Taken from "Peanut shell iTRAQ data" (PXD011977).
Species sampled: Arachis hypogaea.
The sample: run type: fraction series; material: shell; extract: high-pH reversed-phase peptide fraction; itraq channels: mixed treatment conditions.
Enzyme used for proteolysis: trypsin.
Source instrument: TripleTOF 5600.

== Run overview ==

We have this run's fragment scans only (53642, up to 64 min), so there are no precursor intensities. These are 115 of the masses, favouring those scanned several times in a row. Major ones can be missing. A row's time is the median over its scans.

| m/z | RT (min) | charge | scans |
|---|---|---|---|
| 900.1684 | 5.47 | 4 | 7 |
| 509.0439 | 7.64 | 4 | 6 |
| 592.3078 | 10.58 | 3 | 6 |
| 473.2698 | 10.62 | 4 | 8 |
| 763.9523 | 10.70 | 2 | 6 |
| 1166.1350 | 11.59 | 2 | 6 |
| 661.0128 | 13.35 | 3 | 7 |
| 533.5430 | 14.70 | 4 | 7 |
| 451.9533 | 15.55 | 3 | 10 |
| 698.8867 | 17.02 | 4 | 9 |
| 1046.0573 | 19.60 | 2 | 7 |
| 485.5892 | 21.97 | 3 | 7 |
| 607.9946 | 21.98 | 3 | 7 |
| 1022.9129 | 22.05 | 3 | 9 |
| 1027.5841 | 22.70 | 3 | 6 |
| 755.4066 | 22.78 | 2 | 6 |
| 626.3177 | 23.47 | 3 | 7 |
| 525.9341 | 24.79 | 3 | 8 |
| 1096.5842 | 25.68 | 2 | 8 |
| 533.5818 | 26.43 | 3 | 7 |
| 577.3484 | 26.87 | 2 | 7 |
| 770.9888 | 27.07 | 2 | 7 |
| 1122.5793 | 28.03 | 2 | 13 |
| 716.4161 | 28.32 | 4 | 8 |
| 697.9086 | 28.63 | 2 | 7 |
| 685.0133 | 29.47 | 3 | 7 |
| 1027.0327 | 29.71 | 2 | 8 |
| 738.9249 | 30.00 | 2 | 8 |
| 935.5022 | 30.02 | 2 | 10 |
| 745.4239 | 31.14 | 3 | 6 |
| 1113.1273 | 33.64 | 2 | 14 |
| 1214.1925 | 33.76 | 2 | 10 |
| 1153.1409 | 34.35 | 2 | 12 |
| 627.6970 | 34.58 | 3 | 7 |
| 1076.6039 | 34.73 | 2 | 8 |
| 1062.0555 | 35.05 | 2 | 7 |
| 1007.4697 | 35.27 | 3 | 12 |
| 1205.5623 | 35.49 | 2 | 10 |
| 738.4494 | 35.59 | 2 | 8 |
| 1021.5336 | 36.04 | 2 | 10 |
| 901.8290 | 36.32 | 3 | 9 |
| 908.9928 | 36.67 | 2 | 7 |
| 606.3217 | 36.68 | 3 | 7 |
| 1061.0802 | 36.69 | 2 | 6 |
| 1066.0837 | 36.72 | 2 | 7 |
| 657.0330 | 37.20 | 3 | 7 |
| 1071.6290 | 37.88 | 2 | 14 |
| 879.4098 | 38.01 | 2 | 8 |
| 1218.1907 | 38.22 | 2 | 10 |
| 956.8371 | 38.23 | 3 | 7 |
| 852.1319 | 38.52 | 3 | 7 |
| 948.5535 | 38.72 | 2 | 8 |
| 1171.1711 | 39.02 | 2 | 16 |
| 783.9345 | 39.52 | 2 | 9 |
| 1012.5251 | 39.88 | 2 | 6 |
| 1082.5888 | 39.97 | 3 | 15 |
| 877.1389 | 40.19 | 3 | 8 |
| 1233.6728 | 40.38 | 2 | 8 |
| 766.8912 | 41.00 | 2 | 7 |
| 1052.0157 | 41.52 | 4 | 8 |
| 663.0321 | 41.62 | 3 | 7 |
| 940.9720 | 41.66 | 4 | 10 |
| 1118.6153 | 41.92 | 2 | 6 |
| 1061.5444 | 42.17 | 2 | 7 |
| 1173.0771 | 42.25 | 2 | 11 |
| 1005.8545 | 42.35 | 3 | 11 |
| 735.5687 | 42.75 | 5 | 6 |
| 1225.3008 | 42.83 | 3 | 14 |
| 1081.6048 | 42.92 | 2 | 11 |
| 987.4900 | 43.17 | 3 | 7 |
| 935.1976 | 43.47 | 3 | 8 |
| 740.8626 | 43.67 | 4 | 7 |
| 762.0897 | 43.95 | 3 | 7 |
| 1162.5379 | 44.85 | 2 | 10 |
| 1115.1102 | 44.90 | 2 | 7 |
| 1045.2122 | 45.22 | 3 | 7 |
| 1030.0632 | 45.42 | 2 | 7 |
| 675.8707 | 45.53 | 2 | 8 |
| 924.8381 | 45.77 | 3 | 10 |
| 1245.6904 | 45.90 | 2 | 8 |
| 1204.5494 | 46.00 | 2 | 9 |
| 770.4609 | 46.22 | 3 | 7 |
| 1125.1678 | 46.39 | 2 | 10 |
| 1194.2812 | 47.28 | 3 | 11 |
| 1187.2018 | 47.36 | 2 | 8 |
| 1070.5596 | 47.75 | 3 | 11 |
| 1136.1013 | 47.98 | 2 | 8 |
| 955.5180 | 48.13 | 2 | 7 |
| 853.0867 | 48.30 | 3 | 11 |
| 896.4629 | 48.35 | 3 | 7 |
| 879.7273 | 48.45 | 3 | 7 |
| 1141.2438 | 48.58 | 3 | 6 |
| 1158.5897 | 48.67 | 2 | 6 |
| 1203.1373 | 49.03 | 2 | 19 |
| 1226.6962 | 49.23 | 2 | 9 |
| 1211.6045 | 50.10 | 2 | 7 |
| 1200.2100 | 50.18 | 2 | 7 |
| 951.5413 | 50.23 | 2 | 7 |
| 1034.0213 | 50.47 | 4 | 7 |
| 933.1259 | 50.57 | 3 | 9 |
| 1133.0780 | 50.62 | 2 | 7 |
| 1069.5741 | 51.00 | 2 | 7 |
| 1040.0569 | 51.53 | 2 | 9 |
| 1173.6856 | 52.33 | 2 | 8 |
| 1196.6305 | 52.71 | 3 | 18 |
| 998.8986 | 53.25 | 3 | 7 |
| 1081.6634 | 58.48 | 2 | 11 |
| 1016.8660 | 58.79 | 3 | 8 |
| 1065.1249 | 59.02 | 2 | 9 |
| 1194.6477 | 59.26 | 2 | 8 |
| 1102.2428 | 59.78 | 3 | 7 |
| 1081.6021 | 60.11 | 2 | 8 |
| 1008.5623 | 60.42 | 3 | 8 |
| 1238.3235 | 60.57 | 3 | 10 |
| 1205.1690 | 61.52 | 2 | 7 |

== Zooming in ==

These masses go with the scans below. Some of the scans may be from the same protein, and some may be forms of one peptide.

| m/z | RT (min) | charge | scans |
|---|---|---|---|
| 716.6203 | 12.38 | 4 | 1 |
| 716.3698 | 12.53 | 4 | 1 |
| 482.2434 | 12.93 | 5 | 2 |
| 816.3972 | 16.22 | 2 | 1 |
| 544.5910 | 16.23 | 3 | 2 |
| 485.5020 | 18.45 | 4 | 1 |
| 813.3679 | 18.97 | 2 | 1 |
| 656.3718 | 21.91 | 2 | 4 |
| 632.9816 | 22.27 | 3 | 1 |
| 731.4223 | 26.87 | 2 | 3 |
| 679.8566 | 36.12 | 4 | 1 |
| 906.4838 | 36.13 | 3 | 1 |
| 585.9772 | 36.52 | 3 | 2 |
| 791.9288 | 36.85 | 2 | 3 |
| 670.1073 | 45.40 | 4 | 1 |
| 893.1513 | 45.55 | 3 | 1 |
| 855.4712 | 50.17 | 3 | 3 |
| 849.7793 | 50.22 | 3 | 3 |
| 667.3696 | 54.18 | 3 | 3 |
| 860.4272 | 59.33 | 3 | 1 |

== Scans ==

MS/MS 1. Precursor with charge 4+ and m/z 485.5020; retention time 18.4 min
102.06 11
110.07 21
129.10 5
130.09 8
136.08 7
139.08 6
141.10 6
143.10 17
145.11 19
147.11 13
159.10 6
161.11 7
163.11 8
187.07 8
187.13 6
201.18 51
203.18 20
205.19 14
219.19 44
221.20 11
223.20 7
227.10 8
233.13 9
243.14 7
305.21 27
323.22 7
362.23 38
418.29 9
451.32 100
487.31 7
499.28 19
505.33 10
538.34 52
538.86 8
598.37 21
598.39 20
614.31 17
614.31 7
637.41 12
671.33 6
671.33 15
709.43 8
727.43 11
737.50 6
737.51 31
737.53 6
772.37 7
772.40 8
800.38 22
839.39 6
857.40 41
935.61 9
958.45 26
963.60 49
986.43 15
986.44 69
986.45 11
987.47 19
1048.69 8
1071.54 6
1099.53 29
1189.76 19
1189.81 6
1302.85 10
Leading candidate: [+304.2054]-GHDGEGELLEFK[+304.2054] (confident)
Peak annotations: 102.06 = Imm-E; 110.07 = Imm-H; 305.21 = intact tag; 362.23 = b1+; 451.32 = y1+; 598.39 = y2+; 614.31 = b3+; 671.33 = b4+; 709.43 = y3-H2O+; 727.43 = y3+; 800.38 = b5+; 839.39 = b6-H2O+; 857.40 = b6+; 958.45 = a7+; 986.45 = b7+; 1071.54 = a8+; 1099.53 = b8+

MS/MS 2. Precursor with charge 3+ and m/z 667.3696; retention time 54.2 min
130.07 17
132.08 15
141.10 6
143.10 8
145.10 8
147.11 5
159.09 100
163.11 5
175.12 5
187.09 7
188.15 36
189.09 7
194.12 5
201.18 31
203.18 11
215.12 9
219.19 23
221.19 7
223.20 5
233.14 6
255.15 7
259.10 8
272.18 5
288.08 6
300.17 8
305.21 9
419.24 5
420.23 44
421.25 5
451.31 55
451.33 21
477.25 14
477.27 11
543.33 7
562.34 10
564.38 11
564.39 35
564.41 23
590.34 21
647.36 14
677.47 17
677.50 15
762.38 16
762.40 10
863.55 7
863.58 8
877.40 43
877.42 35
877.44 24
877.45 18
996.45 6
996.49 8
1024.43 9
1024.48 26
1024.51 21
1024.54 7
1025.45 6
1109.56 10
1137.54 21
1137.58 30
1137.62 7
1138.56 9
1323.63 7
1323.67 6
Leading candidate: [+304.2054]-DGLGN[+0.9840]DFLWLLK[+304.2054] (confident)
Peak annotations: 159.09 = Imm-W; 288.08 = internal GN[+0.9840]D; 300.17 = internal LW; 420.23 = b1+; 451.31 = y1+; 477.27 = b2+; 562.34 = a3+; 564.39 = y2+; 590.34 = b3+; 647.36 = b4+; 677.50 = y3+; 762.40 = b5+; 863.58 = y4+; 877.42 = b6+; 996.49 = a7+; 1024.48 = b7+; 1137.58 = b8+; 1323.67 = b9+

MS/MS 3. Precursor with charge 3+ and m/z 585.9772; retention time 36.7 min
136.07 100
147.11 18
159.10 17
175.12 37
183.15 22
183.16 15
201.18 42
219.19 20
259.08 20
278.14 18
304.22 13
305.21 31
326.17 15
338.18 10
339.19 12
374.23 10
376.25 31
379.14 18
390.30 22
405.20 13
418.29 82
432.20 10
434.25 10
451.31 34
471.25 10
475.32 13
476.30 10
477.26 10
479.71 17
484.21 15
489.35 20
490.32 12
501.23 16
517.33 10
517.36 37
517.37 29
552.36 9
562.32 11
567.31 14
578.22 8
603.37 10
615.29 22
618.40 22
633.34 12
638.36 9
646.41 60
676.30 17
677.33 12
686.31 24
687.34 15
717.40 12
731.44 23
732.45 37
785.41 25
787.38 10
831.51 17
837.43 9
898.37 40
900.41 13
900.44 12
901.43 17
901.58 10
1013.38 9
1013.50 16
Leading candidate: [+304.2054]-LVEPLDVANYYR (confident)
Peak annotations: 136.07 = Imm-Y; 175.12 = y1+; 305.21 = intact tag; 326.17 = internal VEP; 338.18 = y2+; 390.30 = a1+; 418.29 = b1+; 484.21 = y3-NH3+; 517.37 = b2+; 615.29 = y4+; 618.40 = a3+; 646.41 = b3+; 686.31 = y5+; 900.41 = y7+; 1013.50 = y8+

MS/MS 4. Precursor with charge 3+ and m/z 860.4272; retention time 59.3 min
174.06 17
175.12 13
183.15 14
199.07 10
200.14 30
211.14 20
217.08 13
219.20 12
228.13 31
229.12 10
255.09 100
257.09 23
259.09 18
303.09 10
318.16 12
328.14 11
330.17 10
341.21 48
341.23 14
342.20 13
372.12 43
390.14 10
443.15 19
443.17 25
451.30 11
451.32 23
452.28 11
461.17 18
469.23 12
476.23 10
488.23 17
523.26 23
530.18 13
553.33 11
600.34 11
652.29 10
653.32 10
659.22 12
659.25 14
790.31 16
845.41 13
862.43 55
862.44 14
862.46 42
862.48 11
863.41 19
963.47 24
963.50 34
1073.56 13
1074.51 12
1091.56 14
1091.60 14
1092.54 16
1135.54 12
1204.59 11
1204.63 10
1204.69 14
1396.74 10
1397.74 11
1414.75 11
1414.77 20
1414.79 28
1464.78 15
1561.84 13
Leading candidate: [+42.0106]-MESASELVEFPLLQTPIEANYR (confident)
Peak annotations: 174.06 = b1+; 175.12 = y1+; 372.12 = b3-H2O+; 390.14 = b3+; 443.17 = b4-H2O+; 461.17 = b4+; 523.26 = y4+; 553.33 = internal PLLQT; 652.29 = y5+; 790.31 = b7+; 845.41 = y7-NH3+; 862.44 = y7+; 963.50 = y8+; 1073.56 = y9-H2O+; 1074.51 = y9-NH3+; 1091.56 = y9+; 1204.63 = y10+; 1396.74 = y12-H2O+; 1397.74 = y12-NH3+; 1414.77 = y12+; 1561.84 = y13+

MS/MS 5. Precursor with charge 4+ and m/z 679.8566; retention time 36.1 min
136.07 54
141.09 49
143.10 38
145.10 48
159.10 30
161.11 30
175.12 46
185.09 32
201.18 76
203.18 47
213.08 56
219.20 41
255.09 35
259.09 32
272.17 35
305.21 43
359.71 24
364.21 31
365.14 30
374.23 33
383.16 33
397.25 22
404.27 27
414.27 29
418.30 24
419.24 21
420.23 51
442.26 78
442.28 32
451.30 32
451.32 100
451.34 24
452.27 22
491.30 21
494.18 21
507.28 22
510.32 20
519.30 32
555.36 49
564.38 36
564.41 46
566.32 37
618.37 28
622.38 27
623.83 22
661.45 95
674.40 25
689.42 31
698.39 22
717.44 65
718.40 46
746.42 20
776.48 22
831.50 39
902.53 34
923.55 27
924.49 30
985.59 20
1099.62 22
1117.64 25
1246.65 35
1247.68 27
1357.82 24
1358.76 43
Leading candidate: [+304.2054]-HLYIATNEPDTSFFDPLK[+304.2054] (confident)
Peak annotations: 136.07 = Imm-Y; 305.21 = intact tag; 359.71 = b3++; 414.27 = a1+; 442.26 = b1+; 451.32 = y1+; 555.36 = b2+; 564.41 = y2+; 623.83 = b8++; 661.45 = y3+; 776.48 = y4+; 831.50 = b4+; 902.53 = b5+; 923.55 = y5+; 985.59 = b6-H2O+; 1099.62 = b7-H2O+; 1117.64 = b7+; 1246.65 = b8+

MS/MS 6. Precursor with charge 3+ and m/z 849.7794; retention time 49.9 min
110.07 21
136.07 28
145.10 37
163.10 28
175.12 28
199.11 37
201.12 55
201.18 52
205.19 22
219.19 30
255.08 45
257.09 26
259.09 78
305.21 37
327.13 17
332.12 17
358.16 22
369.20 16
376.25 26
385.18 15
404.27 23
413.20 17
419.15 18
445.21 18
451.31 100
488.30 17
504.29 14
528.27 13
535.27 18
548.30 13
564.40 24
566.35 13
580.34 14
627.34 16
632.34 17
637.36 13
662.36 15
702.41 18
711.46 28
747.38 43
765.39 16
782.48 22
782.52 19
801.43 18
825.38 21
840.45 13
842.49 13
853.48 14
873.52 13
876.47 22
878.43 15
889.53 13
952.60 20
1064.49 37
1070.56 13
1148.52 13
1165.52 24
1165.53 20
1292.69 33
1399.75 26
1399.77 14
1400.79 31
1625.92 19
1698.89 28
Leading candidate: [+304.2054]-AQQDMGETMGELGLAFIK[+304.2054] (confident)
Peak annotations: 376.25 = b1+; 451.31 = y1+; 564.40 = y2+; 711.46 = y3+; 747.38 = b4+; 782.52 = y4+; 878.43 = b5+; 952.60 = y6+; 1064.49 = b7+; 1148.52 = b8-NH3+; 1165.53 = b8+

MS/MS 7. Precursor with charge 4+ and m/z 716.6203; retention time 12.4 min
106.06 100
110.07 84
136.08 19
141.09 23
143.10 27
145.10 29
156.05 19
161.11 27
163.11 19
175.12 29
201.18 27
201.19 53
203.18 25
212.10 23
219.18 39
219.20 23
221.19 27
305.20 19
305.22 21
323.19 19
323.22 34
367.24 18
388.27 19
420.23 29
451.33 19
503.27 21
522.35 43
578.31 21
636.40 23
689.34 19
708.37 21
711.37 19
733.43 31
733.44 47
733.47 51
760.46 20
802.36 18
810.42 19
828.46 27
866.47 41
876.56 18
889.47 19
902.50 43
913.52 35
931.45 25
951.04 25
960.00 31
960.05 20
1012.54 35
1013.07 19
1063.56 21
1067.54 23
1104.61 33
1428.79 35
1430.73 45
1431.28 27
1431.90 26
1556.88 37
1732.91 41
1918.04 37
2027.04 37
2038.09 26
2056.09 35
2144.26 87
Leading candidate: [+304.2054]-DHDK[+304.2054]PVQQVIVEM[+15.9949]TDGGVDR as its M+1 isotope (doubtful)
Peak annotations: 110.07 = Imm-H; 175.12 = y1+; 420.23 = b1+; 503.27 = y5+; 802.36 = y8-CH4SO+; 828.46 = b9++; 1063.56 = b13-H2O++; 1104.61 = b4+; 1428.79 = b7+; 1556.88 = b8+

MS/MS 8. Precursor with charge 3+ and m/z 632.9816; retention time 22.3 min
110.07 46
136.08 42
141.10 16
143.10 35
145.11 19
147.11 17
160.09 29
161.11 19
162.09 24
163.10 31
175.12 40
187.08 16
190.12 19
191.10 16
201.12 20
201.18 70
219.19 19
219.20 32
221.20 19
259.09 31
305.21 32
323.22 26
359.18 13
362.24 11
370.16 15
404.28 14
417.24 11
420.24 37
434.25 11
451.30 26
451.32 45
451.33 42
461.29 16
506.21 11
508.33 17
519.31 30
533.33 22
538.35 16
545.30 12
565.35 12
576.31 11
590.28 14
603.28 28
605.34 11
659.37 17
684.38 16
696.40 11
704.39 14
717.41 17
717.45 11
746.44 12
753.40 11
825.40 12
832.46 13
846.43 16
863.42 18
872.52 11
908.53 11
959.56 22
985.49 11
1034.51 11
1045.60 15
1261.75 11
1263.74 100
Leading candidate: [+304.2054]-DPTVETSFLPDSER (fairly confident)
Peak annotations: 175.12 = y1+; 305.21 = intact tag; 420.24 = b1+; 506.21 = y4+; 603.28 = y5+; 717.41 = b4+; 846.43 = b5+; 863.42 = y7+; 1034.51 = b7+

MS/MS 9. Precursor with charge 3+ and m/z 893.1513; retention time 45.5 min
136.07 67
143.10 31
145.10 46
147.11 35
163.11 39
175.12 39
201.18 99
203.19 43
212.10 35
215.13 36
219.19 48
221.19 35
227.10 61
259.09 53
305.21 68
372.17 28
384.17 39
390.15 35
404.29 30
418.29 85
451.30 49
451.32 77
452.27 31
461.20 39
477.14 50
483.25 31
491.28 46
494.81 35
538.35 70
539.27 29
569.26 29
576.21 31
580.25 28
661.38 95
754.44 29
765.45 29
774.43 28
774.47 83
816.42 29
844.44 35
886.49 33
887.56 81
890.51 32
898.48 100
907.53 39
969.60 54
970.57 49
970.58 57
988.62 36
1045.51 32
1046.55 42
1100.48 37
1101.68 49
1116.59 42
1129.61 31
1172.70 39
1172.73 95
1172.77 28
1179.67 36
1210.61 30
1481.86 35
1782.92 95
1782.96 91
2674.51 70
Leading candidate: [+304.2054]-GEVALLTIAPEYAFGSSESK[+304.2054] (confident)
Peak annotations: 451.32 = y1+; 491.28 = b2+; 538.35 = y2+; 661.38 = b4+; 754.44 = y4+; 774.47 = b5+; 887.56 = b6+; 898.48 = y6+; 970.58 = b7-H2O+; 1101.68 = b8+; 1116.59 = y8+; 1172.73 = b9+

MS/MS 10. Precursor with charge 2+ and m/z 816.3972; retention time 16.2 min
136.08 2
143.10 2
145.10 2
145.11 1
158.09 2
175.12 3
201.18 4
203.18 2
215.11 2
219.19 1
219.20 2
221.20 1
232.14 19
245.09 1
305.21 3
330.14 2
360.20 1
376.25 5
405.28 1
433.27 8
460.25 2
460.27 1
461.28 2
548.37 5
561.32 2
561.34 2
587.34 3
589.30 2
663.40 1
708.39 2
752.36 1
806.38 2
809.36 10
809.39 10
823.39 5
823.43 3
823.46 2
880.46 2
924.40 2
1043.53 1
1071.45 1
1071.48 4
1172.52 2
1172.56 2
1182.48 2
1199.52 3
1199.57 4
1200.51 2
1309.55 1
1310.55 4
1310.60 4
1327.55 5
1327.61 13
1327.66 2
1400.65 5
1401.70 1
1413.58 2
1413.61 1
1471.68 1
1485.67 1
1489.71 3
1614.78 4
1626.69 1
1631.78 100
Leading candidate: [+304.2054]-QQFDGYELDGR (confident)
Peak annotations: 136.08 = Imm-Y; 158.09 = y1-NH3+; 175.12 = y1+; 215.11 = y2-NH3+; 232.14 = y2+; 330.14 = y3-NH3+; 405.28 = a1+; 433.27 = b1+; 460.25 = y4+; 561.34 = b2+; 589.30 = y5+; 708.39 = b3+; 752.36 = y6+; 809.39 = y7+; 823.43 = b4+; 880.46 = b5+; 924.40 = y8+; 1043.53 = b6+; 1071.48 = y9+; 1172.56 = b7+; 1199.52 = y10+; 1400.65 = b9+

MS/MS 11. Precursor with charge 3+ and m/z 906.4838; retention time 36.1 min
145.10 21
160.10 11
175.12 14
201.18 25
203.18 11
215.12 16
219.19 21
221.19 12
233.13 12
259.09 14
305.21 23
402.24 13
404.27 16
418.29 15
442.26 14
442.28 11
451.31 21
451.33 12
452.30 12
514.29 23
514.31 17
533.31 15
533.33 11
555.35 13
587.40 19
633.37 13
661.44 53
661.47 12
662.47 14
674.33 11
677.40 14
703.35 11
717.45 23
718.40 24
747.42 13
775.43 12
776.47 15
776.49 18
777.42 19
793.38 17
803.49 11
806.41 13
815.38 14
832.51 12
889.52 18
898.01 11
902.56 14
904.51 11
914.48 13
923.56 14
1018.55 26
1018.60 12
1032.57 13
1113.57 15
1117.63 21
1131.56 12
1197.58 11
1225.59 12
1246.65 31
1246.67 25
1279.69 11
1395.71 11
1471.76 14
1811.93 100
Leading candidate: [+304.2054]-HLYIATNEPDTSFFDPLK[+304.2054] as its M+1 isotope (leaning)
Peak annotations: 305.21 = intact tag; 451.31 = y1+; 555.35 = b2+; 661.44 = y3+; 776.49 = y4+; 923.56 = y5+; 1117.63 = b7+; 1246.67 = b8+

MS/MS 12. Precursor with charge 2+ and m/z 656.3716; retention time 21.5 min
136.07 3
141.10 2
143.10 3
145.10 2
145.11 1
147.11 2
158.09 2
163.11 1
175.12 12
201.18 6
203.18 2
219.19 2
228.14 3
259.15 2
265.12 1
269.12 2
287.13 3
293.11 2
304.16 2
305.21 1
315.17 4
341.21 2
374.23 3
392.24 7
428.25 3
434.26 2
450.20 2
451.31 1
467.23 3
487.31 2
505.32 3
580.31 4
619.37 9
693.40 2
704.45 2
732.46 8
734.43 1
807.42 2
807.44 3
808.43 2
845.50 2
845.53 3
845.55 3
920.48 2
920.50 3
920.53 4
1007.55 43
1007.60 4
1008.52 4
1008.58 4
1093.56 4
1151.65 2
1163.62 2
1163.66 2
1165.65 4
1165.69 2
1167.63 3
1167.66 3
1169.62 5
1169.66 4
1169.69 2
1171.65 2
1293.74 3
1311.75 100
Leading candidate: [+304.2054]-SINLLYER (confident)
Peak annotations: 136.07 = Imm-Y; 158.09 = y1-NH3+; 175.12 = y1+; 287.13 = y2-NH3+; 304.16 = y2+; 392.24 = b1+; 450.20 = y3-NH3+; 467.23 = y3+; 487.31 = b2-H2O+; 505.32 = b2+; 580.31 = y4+; 619.37 = b3+; 693.40 = y5+; 732.46 = b4+; 807.44 = y6+; 845.53 = b5+; 920.53 = y7+

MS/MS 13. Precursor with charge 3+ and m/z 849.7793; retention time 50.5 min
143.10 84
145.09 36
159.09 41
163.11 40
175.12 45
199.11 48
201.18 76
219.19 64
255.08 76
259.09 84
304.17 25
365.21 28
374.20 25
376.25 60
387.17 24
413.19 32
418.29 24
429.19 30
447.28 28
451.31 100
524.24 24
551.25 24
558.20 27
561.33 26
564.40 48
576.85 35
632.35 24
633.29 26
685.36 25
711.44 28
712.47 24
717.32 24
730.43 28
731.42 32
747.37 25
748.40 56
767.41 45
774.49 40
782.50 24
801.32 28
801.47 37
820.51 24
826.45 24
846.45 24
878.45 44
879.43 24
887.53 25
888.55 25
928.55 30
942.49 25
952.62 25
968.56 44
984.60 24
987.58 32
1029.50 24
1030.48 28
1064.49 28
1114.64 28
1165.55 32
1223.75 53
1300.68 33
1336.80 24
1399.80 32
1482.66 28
Same precursor as scan 6. The peaks in common include that scan's b1+, b4+, b5+, b7+, b8+, y1+, y2+ and y6+.
Leading candidate: [+304.2054]-AQQDMGETMGELGLAFIK[+304.2054] (confident)
Peak annotations: 376.25 = b1+; 451.31 = y1+; 564.40 = y2+; 632.35 = b3+; 747.37 = b4+; 782.50 = y4+; 826.45 = y13-H2O++; 878.45 = b5+; 952.62 = y6+; 1064.49 = b7+; 1165.55 = b8+; 1482.66 = b11+

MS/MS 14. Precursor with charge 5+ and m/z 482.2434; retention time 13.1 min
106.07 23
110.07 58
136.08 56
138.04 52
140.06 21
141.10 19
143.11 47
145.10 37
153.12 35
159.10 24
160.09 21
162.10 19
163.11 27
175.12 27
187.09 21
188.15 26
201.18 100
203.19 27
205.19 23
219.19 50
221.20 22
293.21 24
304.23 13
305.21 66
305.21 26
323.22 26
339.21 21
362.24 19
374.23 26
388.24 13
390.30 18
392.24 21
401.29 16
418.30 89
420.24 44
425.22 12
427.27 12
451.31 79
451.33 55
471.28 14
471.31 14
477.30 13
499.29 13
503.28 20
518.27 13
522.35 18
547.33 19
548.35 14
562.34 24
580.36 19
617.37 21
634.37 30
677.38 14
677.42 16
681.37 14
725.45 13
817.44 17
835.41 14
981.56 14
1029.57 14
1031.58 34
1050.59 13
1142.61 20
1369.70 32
Leading candidate: [+304.2054]-DK[+304.2054]ESWDMETPEK[+304.2054] (fairly confident)
Peak annotations: 339.21 = y3++; 392.24 = a1+; 420.24 = b1+; 451.33 = y1+; 562.34 = y2-H2O+; 580.36 = y2+; 677.42 = y3+; 981.56 = b3+; 1050.59 = b4-H2O+; 1369.70 = b6+

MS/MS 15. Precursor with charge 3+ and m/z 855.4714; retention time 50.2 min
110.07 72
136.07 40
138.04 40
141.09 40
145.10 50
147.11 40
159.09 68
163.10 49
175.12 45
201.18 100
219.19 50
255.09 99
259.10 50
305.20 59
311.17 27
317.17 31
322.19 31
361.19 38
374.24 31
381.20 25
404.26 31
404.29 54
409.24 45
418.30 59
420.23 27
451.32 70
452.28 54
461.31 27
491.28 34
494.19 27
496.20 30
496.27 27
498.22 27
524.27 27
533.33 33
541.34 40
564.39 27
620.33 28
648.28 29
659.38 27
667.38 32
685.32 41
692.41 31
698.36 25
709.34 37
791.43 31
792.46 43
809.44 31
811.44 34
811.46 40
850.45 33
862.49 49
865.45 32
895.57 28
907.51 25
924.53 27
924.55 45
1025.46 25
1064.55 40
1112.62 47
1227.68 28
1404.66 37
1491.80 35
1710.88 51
Leading candidate: [+304.2054]-VHVGNLAWGVDHLALENLFR (fairly confident)
Peak annotations: 110.07 = Imm-H; 159.09 = Imm-W; 322.19 = y2+; 404.29 = b1+; 541.34 = b2+; 791.43 = y6+; 811.46 = b5+; 862.49 = y7+; 924.55 = b6+; 1112.62 = y9+

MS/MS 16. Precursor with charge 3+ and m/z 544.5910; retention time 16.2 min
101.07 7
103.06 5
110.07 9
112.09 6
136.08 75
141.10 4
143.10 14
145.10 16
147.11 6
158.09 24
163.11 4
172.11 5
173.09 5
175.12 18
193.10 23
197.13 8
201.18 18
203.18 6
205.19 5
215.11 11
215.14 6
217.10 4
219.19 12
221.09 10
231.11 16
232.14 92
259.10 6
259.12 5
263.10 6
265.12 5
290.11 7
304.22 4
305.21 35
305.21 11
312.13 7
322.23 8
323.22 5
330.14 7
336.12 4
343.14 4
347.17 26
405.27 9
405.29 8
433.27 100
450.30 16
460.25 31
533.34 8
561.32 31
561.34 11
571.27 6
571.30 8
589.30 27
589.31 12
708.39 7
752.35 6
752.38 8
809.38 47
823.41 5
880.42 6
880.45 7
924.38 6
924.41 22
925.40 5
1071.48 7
The same neutral mass as scan 10, at another charge and at about the same time. Shared peaks include scan 10's b5+, y1+, y2+, y4+, y5+, y7+, y8+ and y9+.
Leading candidate: [+304.2054]-QQFDGYELDGR (confident)
Peak annotations: 101.07 = Imm-Q; 136.08 = Imm-Y; 158.09 = y1-NH3+; 175.12 = y1+; 193.10 = internal GY-CO; 215.11 = y2-NH3+; 221.09 = internal GY; 232.14 = y2+; 263.10 = internal FD; 305.21 = intact tag; 330.14 = y3-NH3+; 336.12 = internal DGY; 347.17 = y3+; 405.27 = a1+; 433.27 = b1+; 460.25 = y4+; 533.34 = a2+; 561.32 = b2+; 589.30 = y5+; 708.39 = b3+; 752.35 = y6+; 809.38 = y7+; 880.45 = b5+; 924.41 = y8+; 1071.48 = y9+

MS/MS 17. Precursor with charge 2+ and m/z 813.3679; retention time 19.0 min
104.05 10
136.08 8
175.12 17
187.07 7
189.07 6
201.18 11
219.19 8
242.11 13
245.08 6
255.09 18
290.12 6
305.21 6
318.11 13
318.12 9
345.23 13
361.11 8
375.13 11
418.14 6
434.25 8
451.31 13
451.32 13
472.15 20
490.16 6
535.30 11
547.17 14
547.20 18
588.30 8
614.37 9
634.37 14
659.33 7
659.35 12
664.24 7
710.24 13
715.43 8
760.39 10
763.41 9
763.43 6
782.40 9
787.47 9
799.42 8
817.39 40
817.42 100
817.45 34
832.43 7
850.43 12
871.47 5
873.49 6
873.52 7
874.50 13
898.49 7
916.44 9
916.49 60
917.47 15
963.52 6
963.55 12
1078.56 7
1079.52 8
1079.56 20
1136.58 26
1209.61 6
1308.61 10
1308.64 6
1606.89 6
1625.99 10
Leading candidate: [+42.0106]-SGMGDGYVGTAQDAVR (confident)
Peak annotations: 104.05 = Imm-M; 136.08 = Imm-Y; 175.12 = y1+; 187.07 = b2+; 189.07 = internal GM; 290.12 = a3+; 318.11 = b3+; 345.23 = y3+; 375.13 = b4+; 472.15 = b5-H2O+; 490.16 = b5+; 659.35 = y6+; 710.24 = b7+; 760.39 = y7+; 799.42 = y8-H2O+; 817.42 = y8+; 916.49 = y9+; 1079.56 = y10+; 1136.58 = y11+; 1308.61 = y13+
Probably co-isolated: [+304.2054]-ETVESIDEQNLSATYK[+304.2054] [z=3] - 535.30 = b2+; 634.37 = b3+; 715.43 = y3+; 763.41 = b4+; 873.49 = y5+

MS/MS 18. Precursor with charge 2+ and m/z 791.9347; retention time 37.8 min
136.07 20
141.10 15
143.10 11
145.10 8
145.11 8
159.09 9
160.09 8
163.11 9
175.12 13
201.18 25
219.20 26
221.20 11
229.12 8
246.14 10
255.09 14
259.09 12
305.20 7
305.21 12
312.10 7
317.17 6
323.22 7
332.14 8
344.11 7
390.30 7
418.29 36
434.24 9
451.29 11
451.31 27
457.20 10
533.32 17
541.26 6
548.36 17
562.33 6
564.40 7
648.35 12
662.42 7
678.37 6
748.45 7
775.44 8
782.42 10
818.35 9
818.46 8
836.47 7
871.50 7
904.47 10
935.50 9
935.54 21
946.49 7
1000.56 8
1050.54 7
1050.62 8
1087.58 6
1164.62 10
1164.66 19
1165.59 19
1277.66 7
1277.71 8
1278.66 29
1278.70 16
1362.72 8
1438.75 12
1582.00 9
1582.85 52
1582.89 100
Leading candidate: [+304.2054]-LDDVAAGVYSLR (confident)
Peak annotations: 136.07 = Imm-Y; 175.12 = y1+; 305.21 = intact tag; 390.30 = a1+; 418.29 = b1+; 533.32 = b2+; 648.35 = b3+; 818.46 = b5+; 836.47 = y8+; 871.50 = b6-H2O+; 935.54 = y9+; 1050.54 = y10+; 1165.59 = y11+; 1277.66 = b10-H2O+

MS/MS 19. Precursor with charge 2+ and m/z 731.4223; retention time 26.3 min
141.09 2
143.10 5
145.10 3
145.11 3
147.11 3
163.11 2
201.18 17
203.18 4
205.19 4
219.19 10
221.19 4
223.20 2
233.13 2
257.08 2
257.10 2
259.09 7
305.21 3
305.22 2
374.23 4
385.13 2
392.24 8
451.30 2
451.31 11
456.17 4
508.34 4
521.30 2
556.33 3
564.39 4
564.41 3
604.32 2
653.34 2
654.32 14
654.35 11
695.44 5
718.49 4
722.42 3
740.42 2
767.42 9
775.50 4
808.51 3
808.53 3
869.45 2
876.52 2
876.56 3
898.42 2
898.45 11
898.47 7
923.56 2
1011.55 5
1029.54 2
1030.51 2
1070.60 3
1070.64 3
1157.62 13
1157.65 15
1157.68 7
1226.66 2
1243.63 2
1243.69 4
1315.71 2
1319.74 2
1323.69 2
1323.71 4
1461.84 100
Leading candidate: [+304.2054]-SFDLMLK[+304.2054] (confident)
Peak annotations: 392.24 = b1+; 451.31 = y1+; 521.30 = b2-H2O+; 564.41 = y2+; 654.35 = b3+; 695.44 = y3+; 722.42 = parent-H2O++; 767.42 = b4+; 808.53 = y4+; 898.47 = b5+; 923.56 = y5+; 1011.55 = b6+; 1070.64 = y6+

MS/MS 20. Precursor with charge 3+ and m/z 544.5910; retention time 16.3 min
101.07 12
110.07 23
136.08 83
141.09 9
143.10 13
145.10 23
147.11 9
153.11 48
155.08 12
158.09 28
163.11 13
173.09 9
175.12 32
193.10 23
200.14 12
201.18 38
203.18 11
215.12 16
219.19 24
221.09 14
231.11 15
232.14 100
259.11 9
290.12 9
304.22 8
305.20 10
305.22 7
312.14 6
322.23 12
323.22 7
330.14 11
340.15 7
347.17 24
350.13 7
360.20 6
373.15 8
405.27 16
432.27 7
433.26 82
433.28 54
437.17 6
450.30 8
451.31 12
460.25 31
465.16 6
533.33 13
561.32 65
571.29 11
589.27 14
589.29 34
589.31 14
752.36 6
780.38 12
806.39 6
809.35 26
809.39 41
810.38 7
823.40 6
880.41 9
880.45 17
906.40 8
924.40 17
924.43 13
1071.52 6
The same precursor as scan 16 and at about the same time. Shared peaks include that scan's y1+, y2+, y3+, y4+, y5+, y6+, y7+ and y8+.
Leading candidate: [+304.2054]-QQFDGYELDGR (confident)
Peak annotations: 101.07 = Imm-Q; 136.08 = Imm-Y; 158.09 = y1-NH3+; 175.12 = y1+; 193.10 = internal GY-CO; 215.12 = y2-NH3+; 221.09 = internal GY; 232.14 = y2+; 330.14 = y3-NH3+; 347.17 = y3+; 350.13 = internal GYE; 405.27 = a1+; 433.28 = b1+; 460.25 = y4+; 465.16 = internal DGYE; 533.33 = a2+; 561.32 = b2+; 571.29 = y5-H2O+; 589.29 = y5+; 752.36 = y6+; 806.39 = b4-NH3+; 809.39 = y7+; 880.45 = b5+; 906.40 = y8-H2O+; 924.40 = y8+

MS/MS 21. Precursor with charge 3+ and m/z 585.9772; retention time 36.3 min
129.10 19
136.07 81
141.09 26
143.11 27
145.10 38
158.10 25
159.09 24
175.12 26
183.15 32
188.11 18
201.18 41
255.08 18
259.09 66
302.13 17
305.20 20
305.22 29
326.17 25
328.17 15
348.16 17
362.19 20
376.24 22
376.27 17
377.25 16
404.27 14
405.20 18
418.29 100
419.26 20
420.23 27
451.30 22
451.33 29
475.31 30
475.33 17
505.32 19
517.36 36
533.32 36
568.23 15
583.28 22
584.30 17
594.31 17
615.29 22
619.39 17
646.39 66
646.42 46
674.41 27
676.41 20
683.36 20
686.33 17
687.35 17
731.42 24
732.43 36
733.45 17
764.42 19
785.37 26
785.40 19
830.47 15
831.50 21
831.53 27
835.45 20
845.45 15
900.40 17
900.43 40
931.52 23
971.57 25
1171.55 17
Same precursor as scan 3 and at about the same time. Recurring here: that scan's b1+, b3+, y1+, y4+ and y5+.
Leading candidate: [+304.2054]-LVEPLDVANYYR (confident)
Peak annotations: 136.07 = Imm-Y; 175.12 = y1+; 418.29 = b1+; 517.36 = b2+; 615.29 = y4+; 646.42 = b3+; 686.33 = y5+; 785.40 = y6+; 900.43 = y7+; 971.57 = b6+

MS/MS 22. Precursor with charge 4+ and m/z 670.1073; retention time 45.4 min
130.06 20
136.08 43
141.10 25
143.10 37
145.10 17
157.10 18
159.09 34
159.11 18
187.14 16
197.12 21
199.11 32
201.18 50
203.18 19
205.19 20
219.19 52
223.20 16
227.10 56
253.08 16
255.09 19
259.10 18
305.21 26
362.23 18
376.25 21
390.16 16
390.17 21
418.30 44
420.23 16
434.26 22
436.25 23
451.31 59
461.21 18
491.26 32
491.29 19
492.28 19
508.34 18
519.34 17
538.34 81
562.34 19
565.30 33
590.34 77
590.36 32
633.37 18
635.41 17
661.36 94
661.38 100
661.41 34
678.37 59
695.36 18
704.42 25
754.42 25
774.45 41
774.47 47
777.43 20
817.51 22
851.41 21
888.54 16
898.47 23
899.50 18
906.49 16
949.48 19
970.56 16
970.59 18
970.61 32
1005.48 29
The same neutral mass as scan 9, in a different charge state and at about the same time. Shared peaks include that scan's b4+, b5+, y1+, y2+ and y6+.
Leading candidate: [+304.2054]-GEVALLTIAPEYAFGSSESK[+304.2054] (fairly confident)
Peak annotations: 136.08 = Imm-Y; 362.23 = b1+; 451.31 = y1+; 538.34 = y2+; 562.34 = a3+; 590.34 = b3+; 661.38 = b4+; 754.42 = y4+; 774.47 = b5+; 898.47 = y6+; 970.59 = b7-H2O+

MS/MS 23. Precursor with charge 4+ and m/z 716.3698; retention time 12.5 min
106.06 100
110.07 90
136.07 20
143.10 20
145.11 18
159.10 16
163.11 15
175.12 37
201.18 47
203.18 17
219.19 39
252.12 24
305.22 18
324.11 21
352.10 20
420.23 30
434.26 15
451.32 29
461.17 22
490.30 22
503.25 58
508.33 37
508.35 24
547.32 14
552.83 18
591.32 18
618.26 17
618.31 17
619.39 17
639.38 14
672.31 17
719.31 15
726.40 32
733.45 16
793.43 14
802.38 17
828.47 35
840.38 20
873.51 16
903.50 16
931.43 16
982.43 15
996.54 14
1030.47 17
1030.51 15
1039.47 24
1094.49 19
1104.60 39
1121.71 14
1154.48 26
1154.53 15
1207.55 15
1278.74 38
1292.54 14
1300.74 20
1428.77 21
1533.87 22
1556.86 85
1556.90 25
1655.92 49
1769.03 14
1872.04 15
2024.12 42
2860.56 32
Leading candidate: [+304.2054]-DHDK[+304.2054]PVQQVIVEM[+15.9949]TDGGVDR (fairly confident)
Peak annotations: 110.07 = Imm-H; 175.12 = y1+; 420.23 = b1+; 434.26 = b6+++; 503.25 = y5+; 552.83 = b4++; 828.47 = b9++; 1030.47 = y10-CH4SO+; 1094.49 = y10+; 1207.55 = y11+; 1300.74 = b6+; 1556.86 = b8+; 1655.92 = b9+; 1769.03 = b10+

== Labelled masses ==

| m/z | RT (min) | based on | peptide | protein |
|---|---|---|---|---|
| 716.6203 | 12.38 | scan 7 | [+304.2054]-DHDK[+304.2054]PVQQVIVEM[+15.9949]TDGGVDR as its M+1 isotope (only a guess) | Alcohol dehydrogenase 1 (A0A444Y8L6), if the peptide is right |
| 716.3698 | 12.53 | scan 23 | [+304.2054]-DHDK[+304.2054]PVQQVIVEM[+15.9949]TDGGVDR | Alcohol dehydrogenase 1 (A0A444Y8L6) |
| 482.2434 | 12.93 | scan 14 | [+304.2054]-DK[+304.2054]ESWDMETPEK[+304.2054] | peptidylprolyl isomerase (A0A445BN90) |
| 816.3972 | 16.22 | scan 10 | [+304.2054]-QQFDGYELDGR | RRM domain-containing protein (A0A445E6X1) |
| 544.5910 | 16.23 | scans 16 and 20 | [+304.2054]-QQFDGYELDGR | RRM domain-containing protein (A0A445E6X1) |
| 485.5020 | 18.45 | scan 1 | [+304.2054]-GHDGEGELLEFK[+304.2054] | peptidylprolyl isomerase (A0A445BN90) |
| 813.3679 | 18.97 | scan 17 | [+42.0106]-SGMGDGYVGTAQDAVR | FAM50A/XAP5 C-terminal domain-containing protein (A0A444YHW1) |
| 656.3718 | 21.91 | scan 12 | [+304.2054]-SINLLYER | Alcohol dehydrogenase 1 (A0A444Y8L6) |
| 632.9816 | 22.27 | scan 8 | [+304.2054]-DPTVETSFLPDSER | FAM50A/XAP5 C-terminal domain-containing protein (A0A444YHW1) |
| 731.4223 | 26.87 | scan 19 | [+304.2054]-SFDLMLK[+304.2054] | Alcohol dehydrogenase 1 (A0A444Y8L6) |
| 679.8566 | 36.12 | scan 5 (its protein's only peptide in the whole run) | [+304.2054]-HLYIATNEPDTSFFDPLK[+304.2054] | O-fucosyltransferase family protein (A0A444YAL0) (rests on one peptide) |
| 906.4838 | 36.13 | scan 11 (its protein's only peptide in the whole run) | [+304.2054]-HLYIATNEPDTSFFDPLK[+304.2054] as its M+1 isotope (uncertain) | O-fucosyltransferase family protein (A0A444YAL0), if the peptide is right (rests on one peptide) |
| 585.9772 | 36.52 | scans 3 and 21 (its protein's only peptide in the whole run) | [+304.2054]-LVEPLDVANYYR | Uncharacterized protein (A0A444Z2R4) (rests on one peptide) |
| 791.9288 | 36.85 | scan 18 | [+304.2054]-LDDVAAGVYSLR | Cyclase family protein (A0A445BEY7) |
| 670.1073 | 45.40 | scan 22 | [+304.2054]-GEVALLTIAPEYAFGSSESK[+304.2054] | peptidylprolyl isomerase (A0A445BN90) |
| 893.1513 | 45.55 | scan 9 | [+304.2054]-GEVALLTIAPEYAFGSSESK[+304.2054] | peptidylprolyl isomerase (A0A445BN90) |
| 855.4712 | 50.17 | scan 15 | [+304.2054]-VHVGNLAWGVDHLALENLFR | RRM domain-containing protein (A0A445E6X1) |
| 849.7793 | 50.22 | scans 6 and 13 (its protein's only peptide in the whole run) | [+304.2054]-AQQDMGETMGELGLAFIK[+304.2054] | PX domain-containing protein (A0A445C702) (rests on one peptide) |
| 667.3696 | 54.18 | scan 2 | [+304.2054]-DGLGN[+0.9840]DFLWLLK[+304.2054] | Cyclase family protein (A0A445BEY7) |
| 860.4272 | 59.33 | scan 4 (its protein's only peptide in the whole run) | [+42.0106]-MESASELVEFPLLQTPIEANYR | Damage-control phosphatase ARMT1-like metal-binding domain-containing protein (A0A444YYF0) (rests on one peptide) |

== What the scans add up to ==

- Scans 1, 9, 14 and 22: 3 peptides of peptidylprolyl isomerase (Ahy_A09g045817, A0A445BN90). These scans cover residues 318-329, 349-368 and 392-403 of its 575 residues.
- Scans 2 and 18: 2 peptides of Cyclase family protein (Ahy_A09g042167, A0A445BEY7). These scans cover residues 238-249 and 361-372 of its 572 residues.
- Scans 8 and 17: 2 peptides of FAM50A/XAP5 C-terminal domain-containing protein (Ahy_B06g080361, A0A444YHW1). These scans cover residues 2-17 and 153-166 of its 335 residues.
- Scans 10, 15, 16 and 20: 2 peptides of RRM domain-containing protein (Ahy_A02g005501, A0A445E6X1). These scans cover residues 142-152 and 186-205 of its 268 residues.
- Scans 12, 19 and 23: 3 peptides of Alcohol dehydrogenase 1 (Ahy_B08g094338, A0A444Y8L6). These scans cover residues 251-270, 311-318 and 364-370 of its 382 residues. Scan 7 may belong here too.